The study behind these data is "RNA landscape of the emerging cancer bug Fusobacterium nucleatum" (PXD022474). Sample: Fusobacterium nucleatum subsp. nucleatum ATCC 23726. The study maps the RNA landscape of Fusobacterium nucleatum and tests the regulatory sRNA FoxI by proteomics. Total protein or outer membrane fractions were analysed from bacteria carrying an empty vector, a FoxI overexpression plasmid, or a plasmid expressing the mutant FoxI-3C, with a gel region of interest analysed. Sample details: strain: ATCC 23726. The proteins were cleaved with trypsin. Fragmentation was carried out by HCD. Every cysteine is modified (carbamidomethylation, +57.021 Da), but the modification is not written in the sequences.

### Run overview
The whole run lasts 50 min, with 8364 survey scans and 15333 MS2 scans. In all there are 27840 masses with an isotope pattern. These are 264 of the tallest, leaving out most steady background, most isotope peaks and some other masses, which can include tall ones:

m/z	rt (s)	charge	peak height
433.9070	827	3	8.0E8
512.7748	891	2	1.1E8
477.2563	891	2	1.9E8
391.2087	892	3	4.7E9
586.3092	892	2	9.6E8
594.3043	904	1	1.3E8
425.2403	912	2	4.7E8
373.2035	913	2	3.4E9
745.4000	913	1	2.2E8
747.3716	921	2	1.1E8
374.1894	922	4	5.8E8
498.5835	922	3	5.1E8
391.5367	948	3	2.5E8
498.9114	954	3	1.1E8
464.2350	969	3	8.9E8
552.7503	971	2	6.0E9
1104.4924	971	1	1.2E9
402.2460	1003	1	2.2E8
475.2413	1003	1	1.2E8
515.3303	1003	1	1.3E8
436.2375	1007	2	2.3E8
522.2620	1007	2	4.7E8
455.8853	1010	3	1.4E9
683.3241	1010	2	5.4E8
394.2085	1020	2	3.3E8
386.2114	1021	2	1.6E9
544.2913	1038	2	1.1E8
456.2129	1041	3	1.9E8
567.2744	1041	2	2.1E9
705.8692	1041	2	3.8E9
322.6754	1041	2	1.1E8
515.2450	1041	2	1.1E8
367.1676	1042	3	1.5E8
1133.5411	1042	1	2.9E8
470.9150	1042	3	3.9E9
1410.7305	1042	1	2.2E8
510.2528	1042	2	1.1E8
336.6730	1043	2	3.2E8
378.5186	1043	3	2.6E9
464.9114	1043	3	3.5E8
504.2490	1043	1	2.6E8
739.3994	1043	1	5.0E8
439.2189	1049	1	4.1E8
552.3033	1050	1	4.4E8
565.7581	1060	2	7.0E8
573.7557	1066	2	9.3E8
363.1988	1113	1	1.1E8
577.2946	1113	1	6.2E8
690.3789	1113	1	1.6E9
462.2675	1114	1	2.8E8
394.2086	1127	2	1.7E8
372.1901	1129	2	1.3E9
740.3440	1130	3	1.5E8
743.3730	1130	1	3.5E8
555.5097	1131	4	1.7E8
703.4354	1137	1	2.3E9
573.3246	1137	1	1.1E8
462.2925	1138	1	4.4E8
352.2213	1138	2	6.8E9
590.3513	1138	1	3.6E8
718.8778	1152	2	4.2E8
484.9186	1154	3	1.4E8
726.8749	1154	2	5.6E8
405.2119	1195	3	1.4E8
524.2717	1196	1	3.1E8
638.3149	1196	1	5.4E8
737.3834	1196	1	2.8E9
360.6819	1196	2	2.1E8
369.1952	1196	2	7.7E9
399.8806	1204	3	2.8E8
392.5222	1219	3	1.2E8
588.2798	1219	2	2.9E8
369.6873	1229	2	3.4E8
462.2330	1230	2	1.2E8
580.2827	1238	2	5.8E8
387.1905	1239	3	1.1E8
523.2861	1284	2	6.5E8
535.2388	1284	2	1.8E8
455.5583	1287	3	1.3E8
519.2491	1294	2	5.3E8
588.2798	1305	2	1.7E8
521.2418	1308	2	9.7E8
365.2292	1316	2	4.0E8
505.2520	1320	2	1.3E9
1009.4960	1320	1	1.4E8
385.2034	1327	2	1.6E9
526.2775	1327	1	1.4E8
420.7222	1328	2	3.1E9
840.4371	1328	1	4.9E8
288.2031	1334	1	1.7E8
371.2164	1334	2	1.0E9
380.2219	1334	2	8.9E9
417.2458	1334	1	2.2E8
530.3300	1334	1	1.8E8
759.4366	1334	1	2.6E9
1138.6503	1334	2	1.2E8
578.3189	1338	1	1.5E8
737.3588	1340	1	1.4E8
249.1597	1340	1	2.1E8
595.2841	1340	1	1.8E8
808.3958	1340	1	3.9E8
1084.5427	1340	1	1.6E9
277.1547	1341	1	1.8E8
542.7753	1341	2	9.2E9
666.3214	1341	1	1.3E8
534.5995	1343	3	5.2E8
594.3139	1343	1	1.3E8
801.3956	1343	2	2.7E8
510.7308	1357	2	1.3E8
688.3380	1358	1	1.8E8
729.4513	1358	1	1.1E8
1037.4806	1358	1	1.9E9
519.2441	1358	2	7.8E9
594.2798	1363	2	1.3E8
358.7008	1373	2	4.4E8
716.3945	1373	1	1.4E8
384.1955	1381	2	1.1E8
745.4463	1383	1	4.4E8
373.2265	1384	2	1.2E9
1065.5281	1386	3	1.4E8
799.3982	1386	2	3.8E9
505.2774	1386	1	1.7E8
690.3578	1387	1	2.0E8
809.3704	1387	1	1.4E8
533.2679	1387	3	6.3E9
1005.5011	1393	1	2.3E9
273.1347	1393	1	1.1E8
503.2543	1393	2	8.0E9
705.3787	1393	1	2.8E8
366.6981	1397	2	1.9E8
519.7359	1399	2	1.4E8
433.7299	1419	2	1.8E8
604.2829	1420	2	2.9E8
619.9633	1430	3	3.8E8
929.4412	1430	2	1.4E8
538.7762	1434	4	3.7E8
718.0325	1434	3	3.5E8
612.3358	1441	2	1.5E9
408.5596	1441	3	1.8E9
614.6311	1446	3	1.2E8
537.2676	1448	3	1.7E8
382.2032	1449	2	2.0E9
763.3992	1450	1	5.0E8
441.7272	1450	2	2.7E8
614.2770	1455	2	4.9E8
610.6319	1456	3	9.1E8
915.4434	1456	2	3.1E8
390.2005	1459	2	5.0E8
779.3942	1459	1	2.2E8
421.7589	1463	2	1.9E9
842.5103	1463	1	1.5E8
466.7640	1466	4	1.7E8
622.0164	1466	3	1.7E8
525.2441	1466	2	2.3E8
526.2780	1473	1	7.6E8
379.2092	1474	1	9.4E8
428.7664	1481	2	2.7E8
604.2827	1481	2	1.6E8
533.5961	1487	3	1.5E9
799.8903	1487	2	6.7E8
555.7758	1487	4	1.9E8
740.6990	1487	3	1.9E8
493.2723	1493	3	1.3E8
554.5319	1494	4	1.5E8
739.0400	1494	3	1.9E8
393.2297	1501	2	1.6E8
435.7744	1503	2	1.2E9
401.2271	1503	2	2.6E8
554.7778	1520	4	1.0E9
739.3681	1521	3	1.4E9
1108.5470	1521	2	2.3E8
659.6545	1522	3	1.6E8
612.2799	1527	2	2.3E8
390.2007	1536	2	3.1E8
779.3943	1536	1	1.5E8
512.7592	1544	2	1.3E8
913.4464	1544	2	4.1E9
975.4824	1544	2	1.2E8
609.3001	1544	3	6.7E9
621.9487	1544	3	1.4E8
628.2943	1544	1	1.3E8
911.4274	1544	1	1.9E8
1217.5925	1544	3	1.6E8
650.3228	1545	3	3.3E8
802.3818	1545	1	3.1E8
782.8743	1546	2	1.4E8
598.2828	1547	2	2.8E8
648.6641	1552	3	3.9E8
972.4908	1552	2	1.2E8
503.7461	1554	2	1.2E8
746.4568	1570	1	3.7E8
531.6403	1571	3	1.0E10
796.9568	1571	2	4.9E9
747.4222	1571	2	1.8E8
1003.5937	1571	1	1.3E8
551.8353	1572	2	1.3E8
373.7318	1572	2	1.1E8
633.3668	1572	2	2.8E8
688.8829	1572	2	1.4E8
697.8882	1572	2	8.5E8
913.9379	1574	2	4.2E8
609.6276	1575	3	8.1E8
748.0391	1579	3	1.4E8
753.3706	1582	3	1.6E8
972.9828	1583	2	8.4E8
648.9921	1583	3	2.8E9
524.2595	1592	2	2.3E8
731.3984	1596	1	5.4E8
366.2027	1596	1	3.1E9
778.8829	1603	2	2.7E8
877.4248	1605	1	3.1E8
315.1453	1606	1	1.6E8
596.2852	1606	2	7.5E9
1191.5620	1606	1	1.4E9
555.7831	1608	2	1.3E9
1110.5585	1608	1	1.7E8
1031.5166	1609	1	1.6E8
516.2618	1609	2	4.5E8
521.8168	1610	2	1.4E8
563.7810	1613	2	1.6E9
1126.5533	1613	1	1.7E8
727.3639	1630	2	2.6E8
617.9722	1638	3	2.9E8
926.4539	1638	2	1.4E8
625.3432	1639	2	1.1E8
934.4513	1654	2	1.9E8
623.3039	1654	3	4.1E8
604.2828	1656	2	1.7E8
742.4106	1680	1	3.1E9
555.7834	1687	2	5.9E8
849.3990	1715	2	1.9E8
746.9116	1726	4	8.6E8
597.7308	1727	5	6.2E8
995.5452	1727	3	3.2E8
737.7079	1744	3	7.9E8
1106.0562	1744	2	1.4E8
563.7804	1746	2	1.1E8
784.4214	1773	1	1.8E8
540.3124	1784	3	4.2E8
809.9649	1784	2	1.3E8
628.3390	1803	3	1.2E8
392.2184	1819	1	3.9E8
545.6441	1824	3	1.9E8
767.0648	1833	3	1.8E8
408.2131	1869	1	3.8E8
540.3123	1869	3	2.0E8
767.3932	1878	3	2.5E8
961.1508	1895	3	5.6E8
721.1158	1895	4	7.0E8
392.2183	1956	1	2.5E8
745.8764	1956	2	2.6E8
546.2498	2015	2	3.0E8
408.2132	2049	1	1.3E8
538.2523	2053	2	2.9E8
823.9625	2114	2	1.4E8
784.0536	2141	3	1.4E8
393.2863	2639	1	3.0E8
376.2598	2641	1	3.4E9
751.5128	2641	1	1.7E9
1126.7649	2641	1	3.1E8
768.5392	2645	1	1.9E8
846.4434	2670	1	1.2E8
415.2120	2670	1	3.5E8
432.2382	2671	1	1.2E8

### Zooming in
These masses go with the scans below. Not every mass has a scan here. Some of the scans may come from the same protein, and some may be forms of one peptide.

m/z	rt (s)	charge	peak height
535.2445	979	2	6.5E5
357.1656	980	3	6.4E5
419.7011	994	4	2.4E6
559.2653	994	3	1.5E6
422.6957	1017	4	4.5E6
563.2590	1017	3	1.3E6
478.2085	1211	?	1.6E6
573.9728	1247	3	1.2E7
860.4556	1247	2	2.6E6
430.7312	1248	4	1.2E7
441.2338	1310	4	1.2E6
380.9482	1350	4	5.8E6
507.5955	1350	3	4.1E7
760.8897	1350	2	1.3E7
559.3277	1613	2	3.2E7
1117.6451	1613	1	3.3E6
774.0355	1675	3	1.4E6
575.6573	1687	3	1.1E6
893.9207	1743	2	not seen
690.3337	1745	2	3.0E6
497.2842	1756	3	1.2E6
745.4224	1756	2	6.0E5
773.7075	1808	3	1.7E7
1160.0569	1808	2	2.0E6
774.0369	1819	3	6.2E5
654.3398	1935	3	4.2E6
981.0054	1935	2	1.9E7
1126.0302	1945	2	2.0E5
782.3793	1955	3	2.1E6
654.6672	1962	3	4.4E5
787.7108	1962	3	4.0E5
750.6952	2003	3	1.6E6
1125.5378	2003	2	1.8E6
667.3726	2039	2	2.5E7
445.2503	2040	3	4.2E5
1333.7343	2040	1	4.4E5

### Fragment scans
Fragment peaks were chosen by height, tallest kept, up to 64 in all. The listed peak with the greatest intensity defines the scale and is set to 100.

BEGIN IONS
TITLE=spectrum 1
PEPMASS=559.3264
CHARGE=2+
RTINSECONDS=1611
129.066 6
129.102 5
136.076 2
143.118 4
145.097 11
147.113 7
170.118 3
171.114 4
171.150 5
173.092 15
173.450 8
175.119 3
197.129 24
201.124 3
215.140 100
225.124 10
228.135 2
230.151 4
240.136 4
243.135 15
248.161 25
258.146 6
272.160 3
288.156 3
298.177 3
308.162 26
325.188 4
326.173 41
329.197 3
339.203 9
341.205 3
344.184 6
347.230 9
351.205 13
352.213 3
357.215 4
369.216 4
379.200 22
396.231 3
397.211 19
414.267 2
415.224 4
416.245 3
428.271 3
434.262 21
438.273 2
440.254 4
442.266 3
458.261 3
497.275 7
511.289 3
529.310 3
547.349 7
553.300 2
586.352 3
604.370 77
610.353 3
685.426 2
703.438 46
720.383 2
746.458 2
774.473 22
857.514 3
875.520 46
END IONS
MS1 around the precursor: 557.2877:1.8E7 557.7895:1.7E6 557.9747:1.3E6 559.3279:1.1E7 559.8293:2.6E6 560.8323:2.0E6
Proposed peptide: EITAVGLSVTK (prob. 0.99)
From: Outer membrane protein transport protein, Ompp1/FadL/TodX family (HMPREF0397_0080, D5RA45)
Explained peaks:
129.10: y1-H2O
143.12: AV-CO internal
145.10: TA-CO internal
147.11: y1
171.11: AV internal
173.09: TA internal
201.12: LS internal
215.14: a2
225.12: b2-H2O
228.14: AVG internal
230.15: y2-H2O
240.14: GLS-H2O internal
243.14: b2
248.16: y2
258.15: GLS internal
272.16: TAV internal
288.16: SVT internal
326.17: b3-H2O
344.18: b3
347.23: y3
357.22: VGLS internal
397.21: b4-H2O
415.22: b4
434.26: y4
547.35: y5
553.30: b6-H2O
586.35: y6-H2O
604.37: y6
685.43: y7-H2O
703.44: y7
774.47: y8
857.51: y9-H2O
875.52: y9

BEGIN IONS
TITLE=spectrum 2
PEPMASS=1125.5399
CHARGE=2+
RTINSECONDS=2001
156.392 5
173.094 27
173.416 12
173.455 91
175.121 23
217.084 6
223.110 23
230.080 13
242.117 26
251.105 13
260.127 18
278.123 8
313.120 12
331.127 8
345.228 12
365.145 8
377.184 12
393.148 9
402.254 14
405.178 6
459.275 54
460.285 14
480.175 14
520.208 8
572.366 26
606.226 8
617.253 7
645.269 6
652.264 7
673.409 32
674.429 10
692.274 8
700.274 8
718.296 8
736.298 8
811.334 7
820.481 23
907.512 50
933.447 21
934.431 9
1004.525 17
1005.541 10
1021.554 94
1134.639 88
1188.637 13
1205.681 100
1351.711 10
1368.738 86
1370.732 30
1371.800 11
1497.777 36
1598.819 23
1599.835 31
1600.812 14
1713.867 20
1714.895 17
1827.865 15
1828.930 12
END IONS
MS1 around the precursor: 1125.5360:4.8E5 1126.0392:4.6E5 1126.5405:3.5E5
Proposed peptide: TASYNDTEYALNSFTLGGGIR (prob. 0.99)
From: Outer membrane protein transport protein, Ompp1/FadL/TodX family (HMPREF0397_0080, D5RA45)
Explained peaks:
173.09: b2
175.12: y1
217.08: DT internal
223.11: SY-CO internal
230.08: ND internal
242.12: b3-H2O
251.11: SY internal
260.13: b3
313.12: NDT-H2O internal
331.13: NDT internal
345.23: y3
402.25: y4
405.18: b4-H2O
459.28: y5
480.18: SYND internal
520.21: b5-NH3
572.37: y6
652.26: b6
673.41: y7
736.30: b7-NH3
820.48: y8
907.51: y9
1004.53: y10-NH3
1021.55: y10
1134.64: y11
1188.64: y12-NH3
1205.68: y12
1351.71: y13-NH3
1368.74: y13
1497.78: y14
1598.82: y15
1599.84: y15 isotope
1713.87: y16

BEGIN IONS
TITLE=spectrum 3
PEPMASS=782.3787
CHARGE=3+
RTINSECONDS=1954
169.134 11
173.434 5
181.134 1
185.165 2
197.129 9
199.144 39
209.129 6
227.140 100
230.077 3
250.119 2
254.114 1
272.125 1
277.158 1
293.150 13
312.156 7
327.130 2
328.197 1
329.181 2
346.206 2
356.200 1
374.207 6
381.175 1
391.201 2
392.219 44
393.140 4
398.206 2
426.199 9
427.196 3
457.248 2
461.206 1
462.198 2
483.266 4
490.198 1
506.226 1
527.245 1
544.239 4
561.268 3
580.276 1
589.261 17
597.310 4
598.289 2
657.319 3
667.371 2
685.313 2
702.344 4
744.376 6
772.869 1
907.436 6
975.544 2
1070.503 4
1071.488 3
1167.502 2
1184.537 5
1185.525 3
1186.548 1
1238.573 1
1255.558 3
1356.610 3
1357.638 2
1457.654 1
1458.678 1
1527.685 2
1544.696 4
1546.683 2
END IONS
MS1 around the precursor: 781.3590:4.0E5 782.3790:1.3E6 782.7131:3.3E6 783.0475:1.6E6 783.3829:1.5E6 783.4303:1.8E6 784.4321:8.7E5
Proposed peptide: (+26.02)-VADNYLVSTTANYYFNHQAK (prob. 0.90)
From: Outer membrane protein transport protein, Ompp1/FadL/TodX family (HMPREF0397_0080, D5RA45)
Explained peaks:
169.13: a2
197.13: b2
312.16: b3
328.20: y3-H2O
329.18: y3-NH3
346.21: y3
393.14: DNY internal
398.21: a4
426.20: b4
483.27: y4
506.23: DNYL internal
527.25: y8-NH3²⁺
561.27: a5
580.28: y5-NH3
589.26: b5
597.31: y5
685.31: b6-NH3
702.34: b6
744.38: y6
772.87: y13²⁺
907.44: y7
1070.50: y8
1167.50: y9-NH3
1184.54: y9
1238.57: y10-NH3
1356.61: y11
1457.65: y12
1527.69: y13-NH3
1544.70: y13

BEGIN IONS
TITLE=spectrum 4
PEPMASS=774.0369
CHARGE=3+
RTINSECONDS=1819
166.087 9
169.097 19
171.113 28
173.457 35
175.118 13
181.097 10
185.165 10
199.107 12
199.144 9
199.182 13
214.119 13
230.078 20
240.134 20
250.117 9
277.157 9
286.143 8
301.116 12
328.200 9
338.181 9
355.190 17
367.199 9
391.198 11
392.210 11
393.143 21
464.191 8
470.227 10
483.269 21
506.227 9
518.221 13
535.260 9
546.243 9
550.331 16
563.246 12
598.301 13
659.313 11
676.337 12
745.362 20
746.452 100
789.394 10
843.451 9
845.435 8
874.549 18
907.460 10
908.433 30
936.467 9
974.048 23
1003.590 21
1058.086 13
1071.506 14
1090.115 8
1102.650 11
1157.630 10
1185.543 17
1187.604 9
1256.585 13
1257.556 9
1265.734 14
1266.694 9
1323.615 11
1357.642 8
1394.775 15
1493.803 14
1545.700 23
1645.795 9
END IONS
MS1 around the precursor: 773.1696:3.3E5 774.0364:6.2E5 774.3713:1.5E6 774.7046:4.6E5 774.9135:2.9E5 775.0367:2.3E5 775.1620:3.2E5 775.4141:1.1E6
Proposed peptide: VADNYLVSTTANYYFN(+0.98)HQAK (prob. 0.98)
From: Outer membrane protein transport protein, Ompp1/FadL/TodX family (HMPREF0397_0080, D5RA45)
Explained peaks:
171.11: b2
286.14: b3
301.12: ADN internal
328.20: y3-H2O
391.20: NYL internal
393.14: DNY internal
483.27: y4
506.23: DNYL internal
535.26: a5
563.25: b5
598.30: y5
659.31: b6-NH3
676.34: b6
745.36: y6
908.43: y7
1071.51: y8
1185.54: y9
1256.59: y10
1357.64: y11
1545.70: y13

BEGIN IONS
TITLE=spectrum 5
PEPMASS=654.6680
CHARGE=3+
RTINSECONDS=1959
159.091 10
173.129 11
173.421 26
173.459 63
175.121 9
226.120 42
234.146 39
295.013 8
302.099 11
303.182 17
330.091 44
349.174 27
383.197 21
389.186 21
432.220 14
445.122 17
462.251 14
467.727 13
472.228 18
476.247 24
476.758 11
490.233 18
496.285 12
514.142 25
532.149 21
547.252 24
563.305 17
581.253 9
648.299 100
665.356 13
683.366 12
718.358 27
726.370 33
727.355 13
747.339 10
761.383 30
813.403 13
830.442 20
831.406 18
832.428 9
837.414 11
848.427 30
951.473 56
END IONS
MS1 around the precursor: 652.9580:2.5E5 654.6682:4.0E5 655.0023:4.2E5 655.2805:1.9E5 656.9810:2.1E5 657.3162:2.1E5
Proposed peptide: QTIGLSTFYPQYTIN(+0.98)SK (prob. 0.90)
From: Outer membrane protein transport protein, Ompp1/FadL/TodX family (HMPREF0397_0080, D5RA45)
Explained peaks:
234.15: y2
349.17: y3
383.20: b4-NH3
389.19: YPQ internal
462.25: y4
467.73: y8-NH3²⁺
476.25: y8²⁺
490.23: PQYT internal
496.29: b5-NH3
563.31: y5
683.37: b7-H2O
726.37: y6
830.44: b8-H2O
837.41: y7-NH3
951.47: y8

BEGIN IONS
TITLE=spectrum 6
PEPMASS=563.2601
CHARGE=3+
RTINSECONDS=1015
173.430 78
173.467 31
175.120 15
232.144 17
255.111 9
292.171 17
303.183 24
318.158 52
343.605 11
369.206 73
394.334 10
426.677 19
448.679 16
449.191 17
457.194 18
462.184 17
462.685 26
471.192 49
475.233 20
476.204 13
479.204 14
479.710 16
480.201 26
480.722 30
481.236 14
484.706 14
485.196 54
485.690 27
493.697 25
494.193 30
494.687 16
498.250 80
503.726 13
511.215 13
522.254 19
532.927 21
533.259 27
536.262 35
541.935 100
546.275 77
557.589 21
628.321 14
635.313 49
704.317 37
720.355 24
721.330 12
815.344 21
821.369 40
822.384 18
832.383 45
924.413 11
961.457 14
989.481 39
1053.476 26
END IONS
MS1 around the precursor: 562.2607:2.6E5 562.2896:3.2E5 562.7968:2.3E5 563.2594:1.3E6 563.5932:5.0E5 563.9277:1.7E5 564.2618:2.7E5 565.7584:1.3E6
Proposed peptide: M(+15.99)DRVTTFGEHEHGR (prob. 0.99)
From: Outer membrane protein transport protein, Ompp1/FadL/TodX family (HMPREF0397_0080, D5RA45)
Explained peaks:
175.12: y1
232.14: y2
318.16: y5²⁺
369.21: y3
476.20: y8-NH3²⁺
498.25: y4
541.94: prec-CH4SO³⁺
557.59: prec-NH3³⁺
635.31: y5
720.36: b6
821.37: y7
924.41: b8
989.48: b9-CH4SO
1053.48: b9

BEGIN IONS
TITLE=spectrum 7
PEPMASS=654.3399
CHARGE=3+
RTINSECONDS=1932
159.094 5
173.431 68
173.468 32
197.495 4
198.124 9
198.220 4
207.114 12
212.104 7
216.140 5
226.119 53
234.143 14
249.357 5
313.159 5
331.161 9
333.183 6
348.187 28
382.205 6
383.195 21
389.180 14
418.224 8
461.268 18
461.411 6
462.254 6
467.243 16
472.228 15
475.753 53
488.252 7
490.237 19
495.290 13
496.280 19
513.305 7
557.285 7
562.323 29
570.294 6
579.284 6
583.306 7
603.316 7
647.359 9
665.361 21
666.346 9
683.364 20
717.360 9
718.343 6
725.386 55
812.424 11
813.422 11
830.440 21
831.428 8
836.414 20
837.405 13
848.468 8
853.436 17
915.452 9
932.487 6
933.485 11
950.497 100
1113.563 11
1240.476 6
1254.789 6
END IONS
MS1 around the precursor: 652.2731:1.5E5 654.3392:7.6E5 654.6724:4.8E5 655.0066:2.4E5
Against scan 5, this peptide measures about 0.98 Da lighter. The peaks in common include that scan's y2. Moved by the same mass, divided by the ion's charge: scan 5's y3 to 348.19, y5 to 562.32, y6 to 725.39, y8 to 950.50, y8²⁺ to 475.75.
Proposed peptide: QTIGLSTFYPQYTINSK (prob. 0.99)
From: Outer membrane protein transport protein, Ompp1/FadL/TodX family (HMPREF0397_0080, D5RA45)
Explained peaks:
198.12: PQ-CO internal
212.10: b2-H2O
226.12: PQ internal
234.14: y2
331.16: y3-NH3
348.19: y3
383.20: b4-NH3
418.22: y7-H2O²⁺
467.24: y8-NH3²⁺
475.75: y8²⁺
495.29: b5-H2O
496.28: b5-NH3
513.31: b5
557.29: y9²⁺
562.32: y5
583.31: b6-NH3
603.32: PQYTI internal
717.36: PQYTIN internal
725.39: y6
830.44: b8-H2O
831.43: b8-NH3
836.41: y7-NH3
853.44: y7
932.49: y8-H2O
950.50: y8
1113.56: y9

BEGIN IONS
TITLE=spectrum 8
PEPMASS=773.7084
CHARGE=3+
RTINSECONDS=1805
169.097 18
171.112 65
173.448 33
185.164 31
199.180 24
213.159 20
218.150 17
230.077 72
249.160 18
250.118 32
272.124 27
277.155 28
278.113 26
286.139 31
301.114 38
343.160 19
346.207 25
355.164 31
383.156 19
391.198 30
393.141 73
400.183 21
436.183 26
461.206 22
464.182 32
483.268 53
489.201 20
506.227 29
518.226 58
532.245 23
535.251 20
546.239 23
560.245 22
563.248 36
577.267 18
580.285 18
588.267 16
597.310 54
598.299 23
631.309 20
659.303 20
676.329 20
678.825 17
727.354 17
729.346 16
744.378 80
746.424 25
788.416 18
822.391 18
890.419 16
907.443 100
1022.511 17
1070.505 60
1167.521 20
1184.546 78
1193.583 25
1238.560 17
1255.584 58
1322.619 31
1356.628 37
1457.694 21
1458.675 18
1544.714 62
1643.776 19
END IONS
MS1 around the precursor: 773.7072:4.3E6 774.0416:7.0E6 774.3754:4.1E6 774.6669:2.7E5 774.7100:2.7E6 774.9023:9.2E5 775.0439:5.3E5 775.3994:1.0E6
Against scan 4, the neutral mass is about 0.99 Da lighter. The peaks in common include that scan's b2, b3, b5, b6 and y4. Moved by the same mass: scan 4's y5 to 597.31, y6 to 744.38, y7 to 907.44, y8 to 1070.51, y9 to 1184.55.
Proposed peptide: VADNYLVSTTANYYFNHQAK (prob. 0.99)
From: Outer membrane protein transport protein, Ompp1/FadL/TodX family (HMPREF0397_0080, D5RA45)
Explained peaks:
171.11: b2
185.16: LV-CO internal
213.16: LV internal
218.15: y2
230.08: DN internal
249.16: YL-CO internal
250.12: NY-CO internal
277.16: YL internal
278.11: NY internal
286.14: b3
301.11: ADN internal
346.21: y3
383.16: b4-NH3
391.20: NYL internal
393.14: DNY internal
400.18: b4
483.27: y4
506.23: DNYL internal
535.25: a5
563.25: b5
580.29: y5-NH3
597.31: y5
659.30: b6-NH3
676.33: b6
678.83: y11²⁺
727.35: y6-NH3
729.35: y12²⁺
744.38: y6
822.39: y14²⁺
890.42: y7-NH3
907.44: y7
1070.51: y8
1167.52: y9-NH3
1184.55: y9
1238.56: y10-NH3
1255.58: y10
1356.63: y11
1457.69: y12
1544.71: y13
1643.78: y14

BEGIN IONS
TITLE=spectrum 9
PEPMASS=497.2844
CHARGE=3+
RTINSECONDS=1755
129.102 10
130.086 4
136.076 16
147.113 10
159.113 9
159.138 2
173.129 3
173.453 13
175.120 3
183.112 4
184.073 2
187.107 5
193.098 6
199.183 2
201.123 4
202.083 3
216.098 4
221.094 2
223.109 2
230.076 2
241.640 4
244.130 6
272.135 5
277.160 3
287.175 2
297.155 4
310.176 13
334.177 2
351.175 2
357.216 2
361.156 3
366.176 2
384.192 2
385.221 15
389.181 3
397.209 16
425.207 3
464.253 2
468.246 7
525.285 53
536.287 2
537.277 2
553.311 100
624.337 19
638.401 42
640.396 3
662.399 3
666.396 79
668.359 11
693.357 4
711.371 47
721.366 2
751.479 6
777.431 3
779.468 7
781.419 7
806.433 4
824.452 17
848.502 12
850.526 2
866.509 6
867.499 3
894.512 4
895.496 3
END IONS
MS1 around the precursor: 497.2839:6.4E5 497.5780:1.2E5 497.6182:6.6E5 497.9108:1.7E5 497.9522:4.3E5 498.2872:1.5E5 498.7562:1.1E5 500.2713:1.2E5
Proposed peptide: RDLPAILSVGASYK (prob. 0.99)
From: Outer membrane protein transport protein, Ompp1/FadL/TodX family (HMPREF0397_0080, D5RA45)
Explained peaks:
129.10: y1-H2O
130.09: y1-NH3
136.08: immonium Y
147.11: y1
159.11: SV-CO internal
173.13: LS-CO internal
183.11: LS-H2O internal
187.11: SV internal
201.12: LS internal
216.10: GAS internal
241.64: b4²⁺
244.13: SVG internal
272.14: b2
277.16: b5²⁺
310.18: y2
357.22: LSVG internal
385.22: b3
397.21: y3
468.25: y4
536.29: b5-NH3
553.31: b5
624.34: y6
638.40: a6
666.40: b6
693.36: y7-H2O
711.37: y7
751.48: a7
779.47: b7
806.43: y8-H2O
824.45: y8
848.50: b8-H2O
866.51: b8

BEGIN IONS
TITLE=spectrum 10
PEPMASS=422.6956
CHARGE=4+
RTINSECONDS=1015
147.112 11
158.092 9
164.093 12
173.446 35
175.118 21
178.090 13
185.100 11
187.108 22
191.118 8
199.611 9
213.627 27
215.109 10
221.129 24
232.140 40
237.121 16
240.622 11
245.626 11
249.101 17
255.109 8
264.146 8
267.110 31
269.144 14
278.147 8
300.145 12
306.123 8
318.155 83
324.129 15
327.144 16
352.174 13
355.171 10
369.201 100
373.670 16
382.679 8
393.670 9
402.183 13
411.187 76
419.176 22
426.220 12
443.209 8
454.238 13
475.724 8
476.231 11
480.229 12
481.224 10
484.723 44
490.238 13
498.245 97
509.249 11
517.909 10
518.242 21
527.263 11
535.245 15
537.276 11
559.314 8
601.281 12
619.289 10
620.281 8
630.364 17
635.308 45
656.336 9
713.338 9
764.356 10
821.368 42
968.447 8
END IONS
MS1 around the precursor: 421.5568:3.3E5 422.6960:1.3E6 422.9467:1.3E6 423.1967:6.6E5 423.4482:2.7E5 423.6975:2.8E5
The same neutral mass as scan 6, at another charge and at about the same time. The peaks in common include scan 6's y1, y2, y3, y4, y5, y5²⁺ and y7.
Proposed peptide: M(+15.99)DRVTTFGEHEHGR (prob. 0.99)
From: Outer membrane protein transport protein, Ompp1/FadL/TodX family (HMPREF0397_0080, D5RA45)
Explained peaks:
158.09: y1-NH3
175.12: y1
185.10: y3²⁺
232.14: y2
240.62: y4-H2O²⁺
249.10: EH-H2O internal
267.11: EH internal
306.12: GEH-H2O internal
318.16: y5²⁺
324.13: GEH internal
352.17: y3-NH3
355.17: b3-CH4SO
369.20: y3
373.67: y6-H2O²⁺
382.68: y6²⁺
402.18: y7-H2O²⁺
411.19: y7²⁺
419.18: b3
475.72: y8-H2O²⁺
480.23: y4-H2O
481.22: y4-NH3
484.72: y8²⁺
498.25: y4
518.24: b4
535.25: y9²⁺
601.28: b5-H2O
619.29: b5
635.31: y5
656.34: b6-CH4SO
764.36: y6
821.37: y7
968.45: y8

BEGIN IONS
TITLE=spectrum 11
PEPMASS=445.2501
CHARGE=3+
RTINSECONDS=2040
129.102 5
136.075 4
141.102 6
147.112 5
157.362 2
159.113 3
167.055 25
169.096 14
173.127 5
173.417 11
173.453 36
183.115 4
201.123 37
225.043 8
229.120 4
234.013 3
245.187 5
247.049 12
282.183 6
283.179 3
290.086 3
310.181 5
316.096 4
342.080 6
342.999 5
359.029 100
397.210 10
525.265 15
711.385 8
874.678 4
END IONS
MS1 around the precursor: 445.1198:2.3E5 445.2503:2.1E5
Against scan 9, this peptide measures about 156.10 Da lighter. Shared peaks include scan 9's y1 and y2. Moved by the same mass: that scan's b3 to 229.12 (b2 here), b5 to 397.21 (b4 here).
Proposed peptide: DLPAILSVGASYK (prob. 0.90)
From: Outer membrane protein transport protein, Ompp1/FadL/TodX family (HMPREF0397_0080, D5RA45)
Explained peaks:
129.10: y1-H2O
136.08: immonium Y
147.11: y1
201.12: a2
229.12: b2
282.18: LPA internal
310.18: y2
397.21: b4
525.27: y5

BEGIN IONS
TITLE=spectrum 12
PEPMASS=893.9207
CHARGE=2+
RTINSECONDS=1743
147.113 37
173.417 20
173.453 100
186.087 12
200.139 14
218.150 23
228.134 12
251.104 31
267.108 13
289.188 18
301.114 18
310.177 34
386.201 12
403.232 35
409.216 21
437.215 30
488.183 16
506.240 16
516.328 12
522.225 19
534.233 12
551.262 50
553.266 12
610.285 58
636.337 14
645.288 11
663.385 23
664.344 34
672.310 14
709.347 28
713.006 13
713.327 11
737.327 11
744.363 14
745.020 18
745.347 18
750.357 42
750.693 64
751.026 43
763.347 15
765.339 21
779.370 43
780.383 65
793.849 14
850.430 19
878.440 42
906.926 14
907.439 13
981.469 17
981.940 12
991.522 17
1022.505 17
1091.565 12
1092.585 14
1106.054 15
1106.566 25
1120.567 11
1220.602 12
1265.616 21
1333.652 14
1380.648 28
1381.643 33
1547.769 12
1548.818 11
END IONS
Proposed peptide: DYKN(+0.98)GWEIAVGNEYK (prob. 0.99)
From: Outer membrane protein transport protein, Ompp1/FadL/TodX family (HMPREF0397_0080, D5RA45)
Explained peaks:
147.11: y1
228.13: AVG internal
251.10: a2
301.11: GNE internal
310.18: y2
522.23: b4
553.27: y4
610.29: y5
709.35: y6
763.35: y7-NH3
780.38: y7
1022.51: y9
1265.62: y11
1380.65: y12
1381.64: y12 isotope

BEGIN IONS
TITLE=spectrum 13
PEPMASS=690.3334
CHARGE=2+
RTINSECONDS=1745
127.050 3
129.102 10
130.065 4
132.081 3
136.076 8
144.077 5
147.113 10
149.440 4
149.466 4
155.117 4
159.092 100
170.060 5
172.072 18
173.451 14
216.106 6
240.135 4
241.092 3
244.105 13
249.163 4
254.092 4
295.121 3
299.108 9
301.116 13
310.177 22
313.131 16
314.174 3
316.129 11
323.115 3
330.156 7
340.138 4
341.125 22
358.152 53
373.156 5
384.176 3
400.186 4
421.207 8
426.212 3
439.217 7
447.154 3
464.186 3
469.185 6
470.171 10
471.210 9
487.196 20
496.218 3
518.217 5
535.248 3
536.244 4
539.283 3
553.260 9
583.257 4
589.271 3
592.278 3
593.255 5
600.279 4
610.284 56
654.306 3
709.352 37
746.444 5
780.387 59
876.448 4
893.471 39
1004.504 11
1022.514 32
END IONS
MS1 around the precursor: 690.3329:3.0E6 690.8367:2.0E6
Compared with scan 12, the neutral mass is about 407.17 Da lighter. The peaks in common include scan 12's y1, y2, y4, y5, y6, y7 and y9.
Proposed peptide: NGWEIAVGNEYK (prob. 0.99)
From: Outer membrane protein transport protein, Ompp1/FadL/TodX family (HMPREF0397_0080, D5RA45)
Explained peaks:
129.10: y1-H2O
136.08: immonium Y
144.08: a2
147.11: y1
159.09: immonium W
172.07: b2
301.12: GNE internal
310.18: y2
316.13: WE internal
330.16: a3
340.14: b3-H2O
341.13: b3-NH3
358.15: b3
400.19: VGNE internal
421.21: y3-H2O
439.22: y3
469.19: b4-H2O
470.17: b4-NH3
487.20: b4
535.25: y4-H2O
553.26: y4
583.26: b5-NH3
592.28: y5-H2O
593.26: y5-NH3
600.28: b5
610.28: y5
709.35: y6
780.39: y7
876.45: y8-NH3
893.47: y8
1004.50: y9-H2O
1022.51: y9

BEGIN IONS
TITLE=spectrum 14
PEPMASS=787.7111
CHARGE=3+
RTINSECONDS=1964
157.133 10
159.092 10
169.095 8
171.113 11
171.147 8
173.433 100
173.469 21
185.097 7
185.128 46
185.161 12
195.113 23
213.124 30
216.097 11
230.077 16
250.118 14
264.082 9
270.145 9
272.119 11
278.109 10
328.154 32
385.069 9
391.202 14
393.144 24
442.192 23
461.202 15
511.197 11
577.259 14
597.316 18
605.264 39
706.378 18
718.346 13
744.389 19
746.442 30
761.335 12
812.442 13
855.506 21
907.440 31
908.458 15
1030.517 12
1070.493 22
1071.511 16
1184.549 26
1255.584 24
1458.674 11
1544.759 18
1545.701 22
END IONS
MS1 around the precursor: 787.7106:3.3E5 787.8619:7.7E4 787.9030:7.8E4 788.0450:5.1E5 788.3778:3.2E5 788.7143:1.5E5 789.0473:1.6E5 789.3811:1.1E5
Compared with scan 8, the neutral mass is about 42.01 Da heavier. Shared peaks include scan 8's y5, y6, y7, y8, y9 and y10. Moved by the same mass: scan 8's b2 to 213.12, b3 to 328.15, b4 to 442.19, b5 to 605.26, b6 to 718.35.
Proposed peptide: (+42.01)-VADNYLVSTTANYYFNHQAK (prob. 0.90)
From: Outer membrane protein transport protein, Ompp1/FadL/TodX family (HMPREF0397_0080, D5RA45)
Explained peaks:
185.13: a2
195.11: b2-H2O
213.12: b2
328.15: b3
391.20: NYL internal
393.14: DNY internal
442.19: b4
597.32: y5
605.26: b5
718.35: b6
744.39: y6
907.44: y7
1070.49: y8
1184.55: y9
1255.58: y10

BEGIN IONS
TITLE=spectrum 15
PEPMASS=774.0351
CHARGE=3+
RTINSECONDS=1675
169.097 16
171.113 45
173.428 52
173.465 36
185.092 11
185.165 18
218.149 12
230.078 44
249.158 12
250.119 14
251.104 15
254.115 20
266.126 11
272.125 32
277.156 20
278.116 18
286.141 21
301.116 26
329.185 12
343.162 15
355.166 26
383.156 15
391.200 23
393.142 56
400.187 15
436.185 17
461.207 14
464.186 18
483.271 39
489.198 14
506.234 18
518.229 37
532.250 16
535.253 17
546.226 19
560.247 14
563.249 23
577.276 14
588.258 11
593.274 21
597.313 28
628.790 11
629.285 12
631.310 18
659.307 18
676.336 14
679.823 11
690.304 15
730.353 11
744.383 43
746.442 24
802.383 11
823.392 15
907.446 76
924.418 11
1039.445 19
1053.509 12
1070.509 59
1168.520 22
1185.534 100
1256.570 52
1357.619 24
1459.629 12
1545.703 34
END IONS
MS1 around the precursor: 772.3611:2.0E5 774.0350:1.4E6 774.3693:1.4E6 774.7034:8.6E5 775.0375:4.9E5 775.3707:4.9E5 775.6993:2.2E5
Same precursor as scan 4, but 2 min earlier. A modification may sit on another residue here, which would move the fragments between the two sites. Shared peaks include that scan's b3, b5, b6, y4, y9, y10, y11 and y13.
Proposed peptide: VADNYLVSTTAN(+0.98)YYFNHQAK (prob. 0.99)
From: Outer membrane protein transport protein, Ompp1/FadL/TodX family (HMPREF0397_0080, D5RA45)
Explained peaks:
171.11: b2
218.15: y2
230.08: DN internal
249.16: YL-CO internal
250.12: NY-CO internal
266.13: HQ internal
277.16: YL internal
278.12: NY internal
286.14: b3
301.12: ADN internal
329.19: y3-NH3
383.16: b4-NH3
391.20: NYL internal
393.14: DNY internal
400.19: b4
483.27: y4
535.25: a5
546.23: b5-NH3
563.25: b5
593.27: y9²⁺
597.31: y5
628.79: y10²⁺
659.31: b6-NH3
676.34: b6
744.38: y6
907.45: y7
1070.51: y8
1168.52: y9-NH3
1185.53: y9
1256.57: y10
1357.62: y11
1545.70: y13

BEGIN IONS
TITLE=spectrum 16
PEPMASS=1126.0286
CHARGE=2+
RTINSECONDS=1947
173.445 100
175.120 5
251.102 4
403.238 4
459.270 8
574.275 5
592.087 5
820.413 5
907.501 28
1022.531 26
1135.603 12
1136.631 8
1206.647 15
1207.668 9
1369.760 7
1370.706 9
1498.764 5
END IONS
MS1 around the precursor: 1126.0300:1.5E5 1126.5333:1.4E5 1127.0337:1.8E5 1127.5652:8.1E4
Against scan 2, the neutral mass is about 0.98 Da heavier. Shared peaks include scan 2's y1, y5 and y9. Moved by the same mass: that scan's y10 to 1022.53, y11 to 1135.60, y12 to 1206.65, y14 to 1498.76.
Proposed peptide: TASYNDTEYALN(+0.98)SFTLGGGIR (prob. 0.90)
From: Outer membrane protein transport protein, Ompp1/FadL/TodX family (HMPREF0397_0080, D5RA45)
Explained peaks:
175.12: y1
459.27: y5
907.50: y9
1022.53: y10
1135.60: y11
1206.65: y12
1498.76: y14

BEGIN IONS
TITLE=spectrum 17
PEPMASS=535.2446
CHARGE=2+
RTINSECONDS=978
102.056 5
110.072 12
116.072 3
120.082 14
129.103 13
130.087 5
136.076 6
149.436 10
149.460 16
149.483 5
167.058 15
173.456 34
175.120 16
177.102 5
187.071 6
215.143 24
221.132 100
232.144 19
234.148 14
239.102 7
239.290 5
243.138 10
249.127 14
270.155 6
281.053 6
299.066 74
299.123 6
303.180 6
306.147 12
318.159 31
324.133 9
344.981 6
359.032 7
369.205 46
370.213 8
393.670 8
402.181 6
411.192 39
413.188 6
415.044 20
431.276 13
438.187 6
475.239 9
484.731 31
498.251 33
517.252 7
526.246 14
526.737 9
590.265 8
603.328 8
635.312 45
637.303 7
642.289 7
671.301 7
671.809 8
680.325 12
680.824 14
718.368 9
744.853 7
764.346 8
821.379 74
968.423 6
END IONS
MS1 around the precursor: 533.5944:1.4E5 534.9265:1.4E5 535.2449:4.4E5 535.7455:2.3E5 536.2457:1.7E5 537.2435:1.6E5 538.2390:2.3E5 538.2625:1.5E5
Against scan 10, this peptide measures about 618.28 Da lighter. Recurring here: scan 10's y3, y4, y5, y5²⁺, y6, y7, y7²⁺ and y8²⁺.
Proposed peptide: TFGEHEHGR (prob. 0.99)
From: Outer membrane protein transport protein, Ompp1/FadL/TodX family (HMPREF0397_0080, D5RA45)
Explained peaks:
102.06: immonium E
110.07: immonium H
120.08: immonium F
175.12: y1
221.13: a2
232.14: y2
249.13: b2
306.15: b3
318.16: y5²⁺
324.13: GEH internal
369.21: y3
402.18: y7-H2O²⁺
411.19: y7²⁺
484.73: y8²⁺
498.25: y4
526.25: prec-H2O²⁺
526.74: prec-NH3²⁺
635.31: y5
764.35: y6
821.38: y7

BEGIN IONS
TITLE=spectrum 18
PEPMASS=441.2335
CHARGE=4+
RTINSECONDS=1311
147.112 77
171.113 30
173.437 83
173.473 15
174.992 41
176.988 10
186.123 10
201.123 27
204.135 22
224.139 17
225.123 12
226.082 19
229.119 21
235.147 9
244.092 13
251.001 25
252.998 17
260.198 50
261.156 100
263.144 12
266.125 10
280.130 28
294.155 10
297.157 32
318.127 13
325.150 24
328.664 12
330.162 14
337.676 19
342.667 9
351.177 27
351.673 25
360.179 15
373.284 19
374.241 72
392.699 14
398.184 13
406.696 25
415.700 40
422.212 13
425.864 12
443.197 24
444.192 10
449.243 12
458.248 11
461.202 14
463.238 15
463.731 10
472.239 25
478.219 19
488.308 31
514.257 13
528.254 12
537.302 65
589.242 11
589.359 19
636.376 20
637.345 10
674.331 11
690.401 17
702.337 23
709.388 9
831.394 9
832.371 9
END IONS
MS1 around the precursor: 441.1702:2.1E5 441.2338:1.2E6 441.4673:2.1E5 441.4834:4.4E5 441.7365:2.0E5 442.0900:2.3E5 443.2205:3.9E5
Proposed peptide: (+42.01)-AKGHEHQLETTDILK (prob. 0.65)
From: Outer membrane protein transport protein, Ompp1/FadL/TodX family (HMPREF0397_0080, D5RA45), if the peptide is right
Explained peaks:
147.11: y1
224.14: b2-H2O
225.12: b2-NH3
260.20: y2
342.67: b6-H2O²⁺
351.67: b6²⁺
373.28: y3
406.70: b7-H2O²⁺
415.70: b7²⁺
458.25: y8-NH3²⁺
463.24: b8-H2O²⁺
463.73: b8-NH3²⁺
472.24: b8²⁺
488.31: y4
528.25: b9-NH3²⁺
589.36: y5
690.40: y6
702.34: b6

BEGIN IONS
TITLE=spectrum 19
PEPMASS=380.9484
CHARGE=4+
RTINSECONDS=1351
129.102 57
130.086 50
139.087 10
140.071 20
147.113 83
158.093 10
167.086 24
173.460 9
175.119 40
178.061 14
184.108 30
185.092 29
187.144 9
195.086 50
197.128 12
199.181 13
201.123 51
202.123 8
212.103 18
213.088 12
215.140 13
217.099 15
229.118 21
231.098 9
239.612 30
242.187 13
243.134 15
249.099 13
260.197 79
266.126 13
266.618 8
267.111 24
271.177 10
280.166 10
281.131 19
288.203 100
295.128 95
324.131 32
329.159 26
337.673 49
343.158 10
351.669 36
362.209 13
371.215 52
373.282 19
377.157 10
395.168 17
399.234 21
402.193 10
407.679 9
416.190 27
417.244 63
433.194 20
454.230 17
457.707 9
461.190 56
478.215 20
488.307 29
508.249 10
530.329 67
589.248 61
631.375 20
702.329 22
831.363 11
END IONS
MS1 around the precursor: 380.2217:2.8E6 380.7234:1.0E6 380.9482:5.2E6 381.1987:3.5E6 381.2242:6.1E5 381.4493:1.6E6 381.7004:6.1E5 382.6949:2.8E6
Proposed peptide: GHEHQLETTDILK (prob. 0.99)
From: Outer membrane protein transport protein, Ompp1/FadL/TodX family (HMPREF0397_0080, D5RA45)
Explained peaks:
129.10: y1-H2O
130.09: y1-NH3
147.11: y1
187.14: y3²⁺
195.09: b2
231.10: b4²⁺
242.19: y2-H2O
260.20: y2
295.13: b5²⁺
324.13: b3
343.16: b6-NH3²⁺
351.67: b6²⁺
373.28: y3
377.16: EHQ-H2O internal
395.17: EHQ internal
407.68: b7-NH3²⁺
416.19: b7²⁺
433.19: a4
457.71: b8-H2O²⁺
461.19: b4
488.31: y4
508.25: EHQL internal
589.25: b5
702.33: b6

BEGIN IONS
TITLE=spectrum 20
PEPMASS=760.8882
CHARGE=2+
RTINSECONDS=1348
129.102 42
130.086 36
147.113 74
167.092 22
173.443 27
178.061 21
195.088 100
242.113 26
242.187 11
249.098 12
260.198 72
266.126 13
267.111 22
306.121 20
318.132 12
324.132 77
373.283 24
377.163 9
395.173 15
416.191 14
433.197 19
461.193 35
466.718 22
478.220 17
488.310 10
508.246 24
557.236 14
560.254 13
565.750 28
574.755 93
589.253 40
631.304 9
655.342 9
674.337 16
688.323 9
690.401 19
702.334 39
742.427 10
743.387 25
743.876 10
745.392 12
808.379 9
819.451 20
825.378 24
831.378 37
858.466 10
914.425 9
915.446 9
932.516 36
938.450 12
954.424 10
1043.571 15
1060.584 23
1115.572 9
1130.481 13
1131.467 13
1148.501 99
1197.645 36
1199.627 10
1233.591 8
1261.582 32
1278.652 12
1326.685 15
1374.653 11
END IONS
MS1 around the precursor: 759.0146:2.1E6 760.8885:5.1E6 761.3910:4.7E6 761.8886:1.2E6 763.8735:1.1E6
The same neutral mass as scan 19, in a different charge state and at about the same time. Shared peaks include that scan's b4, b5, b6, b7²⁺, y1, y2, y3 and y4.
Proposed peptide: GHEHQLETTDILK (prob. 0.99)
From: Outer membrane protein transport protein, Ompp1/FadL/TodX family (HMPREF0397_0080, D5RA45)
Explained peaks:
129.10: y1-H2O
130.09: y1-NH3
147.11: y1
167.09: a2
195.09: b2
242.19: y2-H2O
249.10: HE-H2O internal
260.20: y2
266.13: HQ internal
267.11: HE internal
306.12: b3-H2O
318.13: TTD internal
324.13: b3
373.28: y3
416.19: b7²⁺
433.20: a4
461.19: b4
466.72: b8²⁺
488.31: y4
565.75: b10-H2O²⁺
574.76: b10²⁺
589.25: b5
631.30: b11²⁺
655.34: y11-NH3²⁺
674.34: a6
690.40: y6
702.33: b6
819.45: y7
831.38: b7
914.43: b8-H2O
932.52: y8
1043.57: y9-NH3
1060.58: y9
1130.48: b10-H2O
1131.47: b10-NH3
1148.50: b10
1197.65: y10
1233.59: a11
1261.58: b11
1326.69: y11
1374.65: b12

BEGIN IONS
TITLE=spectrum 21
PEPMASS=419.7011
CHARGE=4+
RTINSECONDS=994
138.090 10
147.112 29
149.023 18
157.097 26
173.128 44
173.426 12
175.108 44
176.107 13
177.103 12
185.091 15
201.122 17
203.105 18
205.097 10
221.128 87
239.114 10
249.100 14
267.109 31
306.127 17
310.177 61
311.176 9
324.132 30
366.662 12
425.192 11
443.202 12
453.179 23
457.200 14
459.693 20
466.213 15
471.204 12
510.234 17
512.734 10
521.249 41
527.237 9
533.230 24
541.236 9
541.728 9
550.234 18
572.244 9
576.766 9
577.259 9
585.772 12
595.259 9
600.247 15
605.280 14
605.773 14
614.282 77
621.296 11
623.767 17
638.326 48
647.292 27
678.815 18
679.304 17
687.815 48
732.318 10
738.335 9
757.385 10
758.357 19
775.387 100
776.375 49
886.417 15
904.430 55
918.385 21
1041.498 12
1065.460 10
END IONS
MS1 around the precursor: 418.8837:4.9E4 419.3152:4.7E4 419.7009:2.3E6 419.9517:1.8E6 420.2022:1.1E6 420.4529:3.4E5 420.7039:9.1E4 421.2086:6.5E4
Proposed peptide: VTTFGEHEHGRDYK (prob. 0.99)
From: Outer membrane protein transport protein, Ompp1/FadL/TodX family (HMPREF0397_0080, D5RA45)
Explained peaks:
147.11: y1
173.13: a2
175.11: TT-CO internal
177.10: FG-CO internal
185.09: TT-H2O internal
201.12: b2
203.11: TT internal
205.10: FG internal
239.11: EH-CO internal
249.10: EH-H2O internal
267.11: EH internal
310.18: y2
324.13: GEH internal
512.73: y8-NH3²⁺
521.25: y8²⁺
576.77: y9-H2O²⁺
577.26: y9-NH3²⁺
585.77: y9²⁺
605.28: y10-H2O²⁺
605.77: y10-NH3²⁺
614.28: y10²⁺
621.30: y5-NH3
638.33: y5
678.82: y11-H2O²⁺
679.30: y11-NH3²⁺
687.82: y11²⁺
738.34: y12²⁺
757.39: y6-H2O
758.36: y6-NH3
775.39: y6
886.42: y7-H2O
904.43: y7
1041.50: y8

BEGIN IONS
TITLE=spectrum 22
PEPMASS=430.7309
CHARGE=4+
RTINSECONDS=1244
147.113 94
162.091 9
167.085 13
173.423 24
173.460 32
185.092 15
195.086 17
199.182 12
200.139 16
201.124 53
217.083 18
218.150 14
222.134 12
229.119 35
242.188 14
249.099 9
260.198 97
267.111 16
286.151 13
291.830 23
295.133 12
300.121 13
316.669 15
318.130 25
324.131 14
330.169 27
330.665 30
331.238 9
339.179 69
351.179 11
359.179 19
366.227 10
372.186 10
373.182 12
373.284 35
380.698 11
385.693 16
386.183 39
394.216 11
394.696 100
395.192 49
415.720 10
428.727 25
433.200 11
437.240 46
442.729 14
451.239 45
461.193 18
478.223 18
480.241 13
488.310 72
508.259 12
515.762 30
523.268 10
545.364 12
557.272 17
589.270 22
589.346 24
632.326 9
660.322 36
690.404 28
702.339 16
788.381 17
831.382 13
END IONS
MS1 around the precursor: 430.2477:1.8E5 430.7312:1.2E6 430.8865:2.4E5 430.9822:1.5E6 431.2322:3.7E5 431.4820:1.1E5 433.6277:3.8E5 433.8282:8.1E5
Compared with scan 19, this peptide measures about 199.13 Da heavier. The peaks in common include scan 19's y1, y2, y3 and y4. Moved by the same mass, divided by the ion's charge: that scan's b2 to 394.22 (b4 here), b3 to 523.27 (b5 here), b4 to 660.32 (b6 here), b4²⁺ to 330.67 (b6²⁺ here), b5 to 788.38 (b7 here).
Proposed peptide: AKGHEHQLETTDILK (prob. 0.99)
From: Outer membrane protein transport protein, Ompp1/FadL/TodX family (HMPREF0397_0080, D5RA45)
Explained peaks:
147.11: y1
195.09: GH internal
200.14: b2
201.12: DI-CO internal
217.08: TD internal
229.12: DI internal
242.19: y2-H2O
249.10: HE-H2O internal
260.20: y2
267.11: HE internal
300.12: TTD-H2O internal
318.13: TTD internal
324.13: GHE internal
330.17: TDI internal
330.67: b6²⁺
366.23: a4
373.28: y3
385.69: b7-H2O²⁺
386.18: b7-NH3²⁺
394.22: b4
394.70: b7²⁺
442.73: b8-NH3²⁺
451.24: b8²⁺
461.19: GHEH internal
488.31: y4
515.76: b9²⁺
523.27: b5
557.27: b10-H2O²⁺
589.35: y5
632.33: a6
660.32: b6
690.40: y6
788.38: b7

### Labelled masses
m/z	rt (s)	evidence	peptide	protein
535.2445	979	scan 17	TFGEHEHGR	Outer membrane protein transport protein, Ompp1/FadL/TodX family (D5RA45)
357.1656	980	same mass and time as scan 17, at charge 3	TFGEHEHGR	Outer membrane protein transport protein, Ompp1/FadL/TodX family (D5RA45)
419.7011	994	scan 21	VTTFGEHEHGRDYK	Outer membrane protein transport protein, Ompp1/FadL/TodX family (D5RA45)
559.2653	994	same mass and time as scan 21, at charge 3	VTTFGEHEHGRDYK	Outer membrane protein transport protein, Ompp1/FadL/TodX family (D5RA45)
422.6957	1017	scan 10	M(+15.99)DRVTTFGEHEHGR	Outer membrane protein transport protein, Ompp1/FadL/TodX family (D5RA45)
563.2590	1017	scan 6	M(+15.99)DRVTTFGEHEHGR	Outer membrane protein transport protein, Ompp1/FadL/TodX family (D5RA45)
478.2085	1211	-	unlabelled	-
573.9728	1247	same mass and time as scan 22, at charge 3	AKGHEHQLETTDILK	Outer membrane protein transport protein, Ompp1/FadL/TodX family (D5RA45)
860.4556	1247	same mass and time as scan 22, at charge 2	AKGHEHQLETTDILK	Outer membrane protein transport protein, Ompp1/FadL/TodX family (D5RA45)
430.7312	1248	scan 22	AKGHEHQLETTDILK	Outer membrane protein transport protein, Ompp1/FadL/TodX family (D5RA45)
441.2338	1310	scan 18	(+42.01)-AKGHEHQLETTDILK (uncertain)	Outer membrane protein transport protein, Ompp1/FadL/TodX family (D5RA45), if the peptide is right
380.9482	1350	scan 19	GHEHQLETTDILK	Outer membrane protein transport protein, Ompp1/FadL/TodX family (D5RA45)
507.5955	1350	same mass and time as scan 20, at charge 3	GHEHQLETTDILK	Outer membrane protein transport protein, Ompp1/FadL/TodX family (D5RA45)
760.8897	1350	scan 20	GHEHQLETTDILK	Outer membrane protein transport protein, Ompp1/FadL/TodX family (D5RA45)
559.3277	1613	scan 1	EITAVGLSVTK	Outer membrane protein transport protein, Ompp1/FadL/TodX family (D5RA45)
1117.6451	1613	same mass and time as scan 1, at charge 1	EITAVGLSVTK	Outer membrane protein transport protein, Ompp1/FadL/TodX family (D5RA45)
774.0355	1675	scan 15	VADNYLVSTTAN(+0.98)YYFNHQAK	Outer membrane protein transport protein, Ompp1/FadL/TodX family (D5RA45)
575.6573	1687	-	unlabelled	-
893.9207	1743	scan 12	DYKN(+0.98)GWEIAVGNEYK	Outer membrane protein transport protein, Ompp1/FadL/TodX family (D5RA45)
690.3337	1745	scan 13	NGWEIAVGNEYK	Outer membrane protein transport protein, Ompp1/FadL/TodX family (D5RA45)
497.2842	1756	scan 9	RDLPAILSVGASYK	Outer membrane protein transport protein, Ompp1/FadL/TodX family (D5RA45)
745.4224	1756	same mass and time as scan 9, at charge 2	RDLPAILSVGASYK	Outer membrane protein transport protein, Ompp1/FadL/TodX family (D5RA45)
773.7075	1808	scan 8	VADNYLVSTTANYYFNHQAK	Outer membrane protein transport protein, Ompp1/FadL/TodX family (D5RA45)
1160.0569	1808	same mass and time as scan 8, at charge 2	VADNYLVSTTANYYFNHQAK	Outer membrane protein transport protein, Ompp1/FadL/TodX family (D5RA45)
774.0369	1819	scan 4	VADNYLVSTTANYYFN(+0.98)HQAK	Outer membrane protein transport protein, Ompp1/FadL/TodX family (D5RA45)
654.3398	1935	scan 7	QTIGLSTFYPQYTINSK	Outer membrane protein transport protein, Ompp1/FadL/TodX family (D5RA45)
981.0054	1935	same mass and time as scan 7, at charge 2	QTIGLSTFYPQYTINSK	Outer membrane protein transport protein, Ompp1/FadL/TodX family (D5RA45)
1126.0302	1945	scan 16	TASYNDTEYALN(+0.98)SFTLGGGIR	Outer membrane protein transport protein, Ompp1/FadL/TodX family (D5RA45)
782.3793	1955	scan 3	(+26.02)-VADNYLVSTTANYYFNHQAK	Outer membrane protein transport protein, Ompp1/FadL/TodX family (D5RA45)
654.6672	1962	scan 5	QTIGLSTFYPQYTIN(+0.98)SK	Outer membrane protein transport protein, Ompp1/FadL/TodX family (D5RA45)
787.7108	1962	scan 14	(+42.01)-VADNYLVSTTANYYFNHQAK	Outer membrane protein transport protein, Ompp1/FadL/TodX family (D5RA45)
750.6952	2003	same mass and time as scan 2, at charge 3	TASYNDTEYALNSFTLGGGIR	Outer membrane protein transport protein, Ompp1/FadL/TodX family (D5RA45)
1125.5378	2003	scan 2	TASYNDTEYALNSFTLGGGIR	Outer membrane protein transport protein, Ompp1/FadL/TodX family (D5RA45)
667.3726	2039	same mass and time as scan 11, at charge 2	DLPAILSVGASYK	Outer membrane protein transport protein, Ompp1/FadL/TodX family (D5RA45)
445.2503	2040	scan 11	DLPAILSVGASYK	Outer membrane protein transport protein, Ompp1/FadL/TodX family (D5RA45)
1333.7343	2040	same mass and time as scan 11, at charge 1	DLPAILSVGASYK	Outer membrane protein transport protein, Ompp1/FadL/TodX family (D5RA45)

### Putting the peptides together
- Scans 1, 2, 3, 4, 5, 6, 7, 8, 9, 10, 11, 12, 13, 14, 15, 16, 17, 19, 20, 21 and 22: 13 peptides of Outer membrane protein transport protein, Ompp1/FadL/TodX family (HMPREF0397_0080, D5RA45). These scans cover residues 295-326, 329-391, 411-431 and 471-481 of its 483 residues. Scan 18 may belong here too.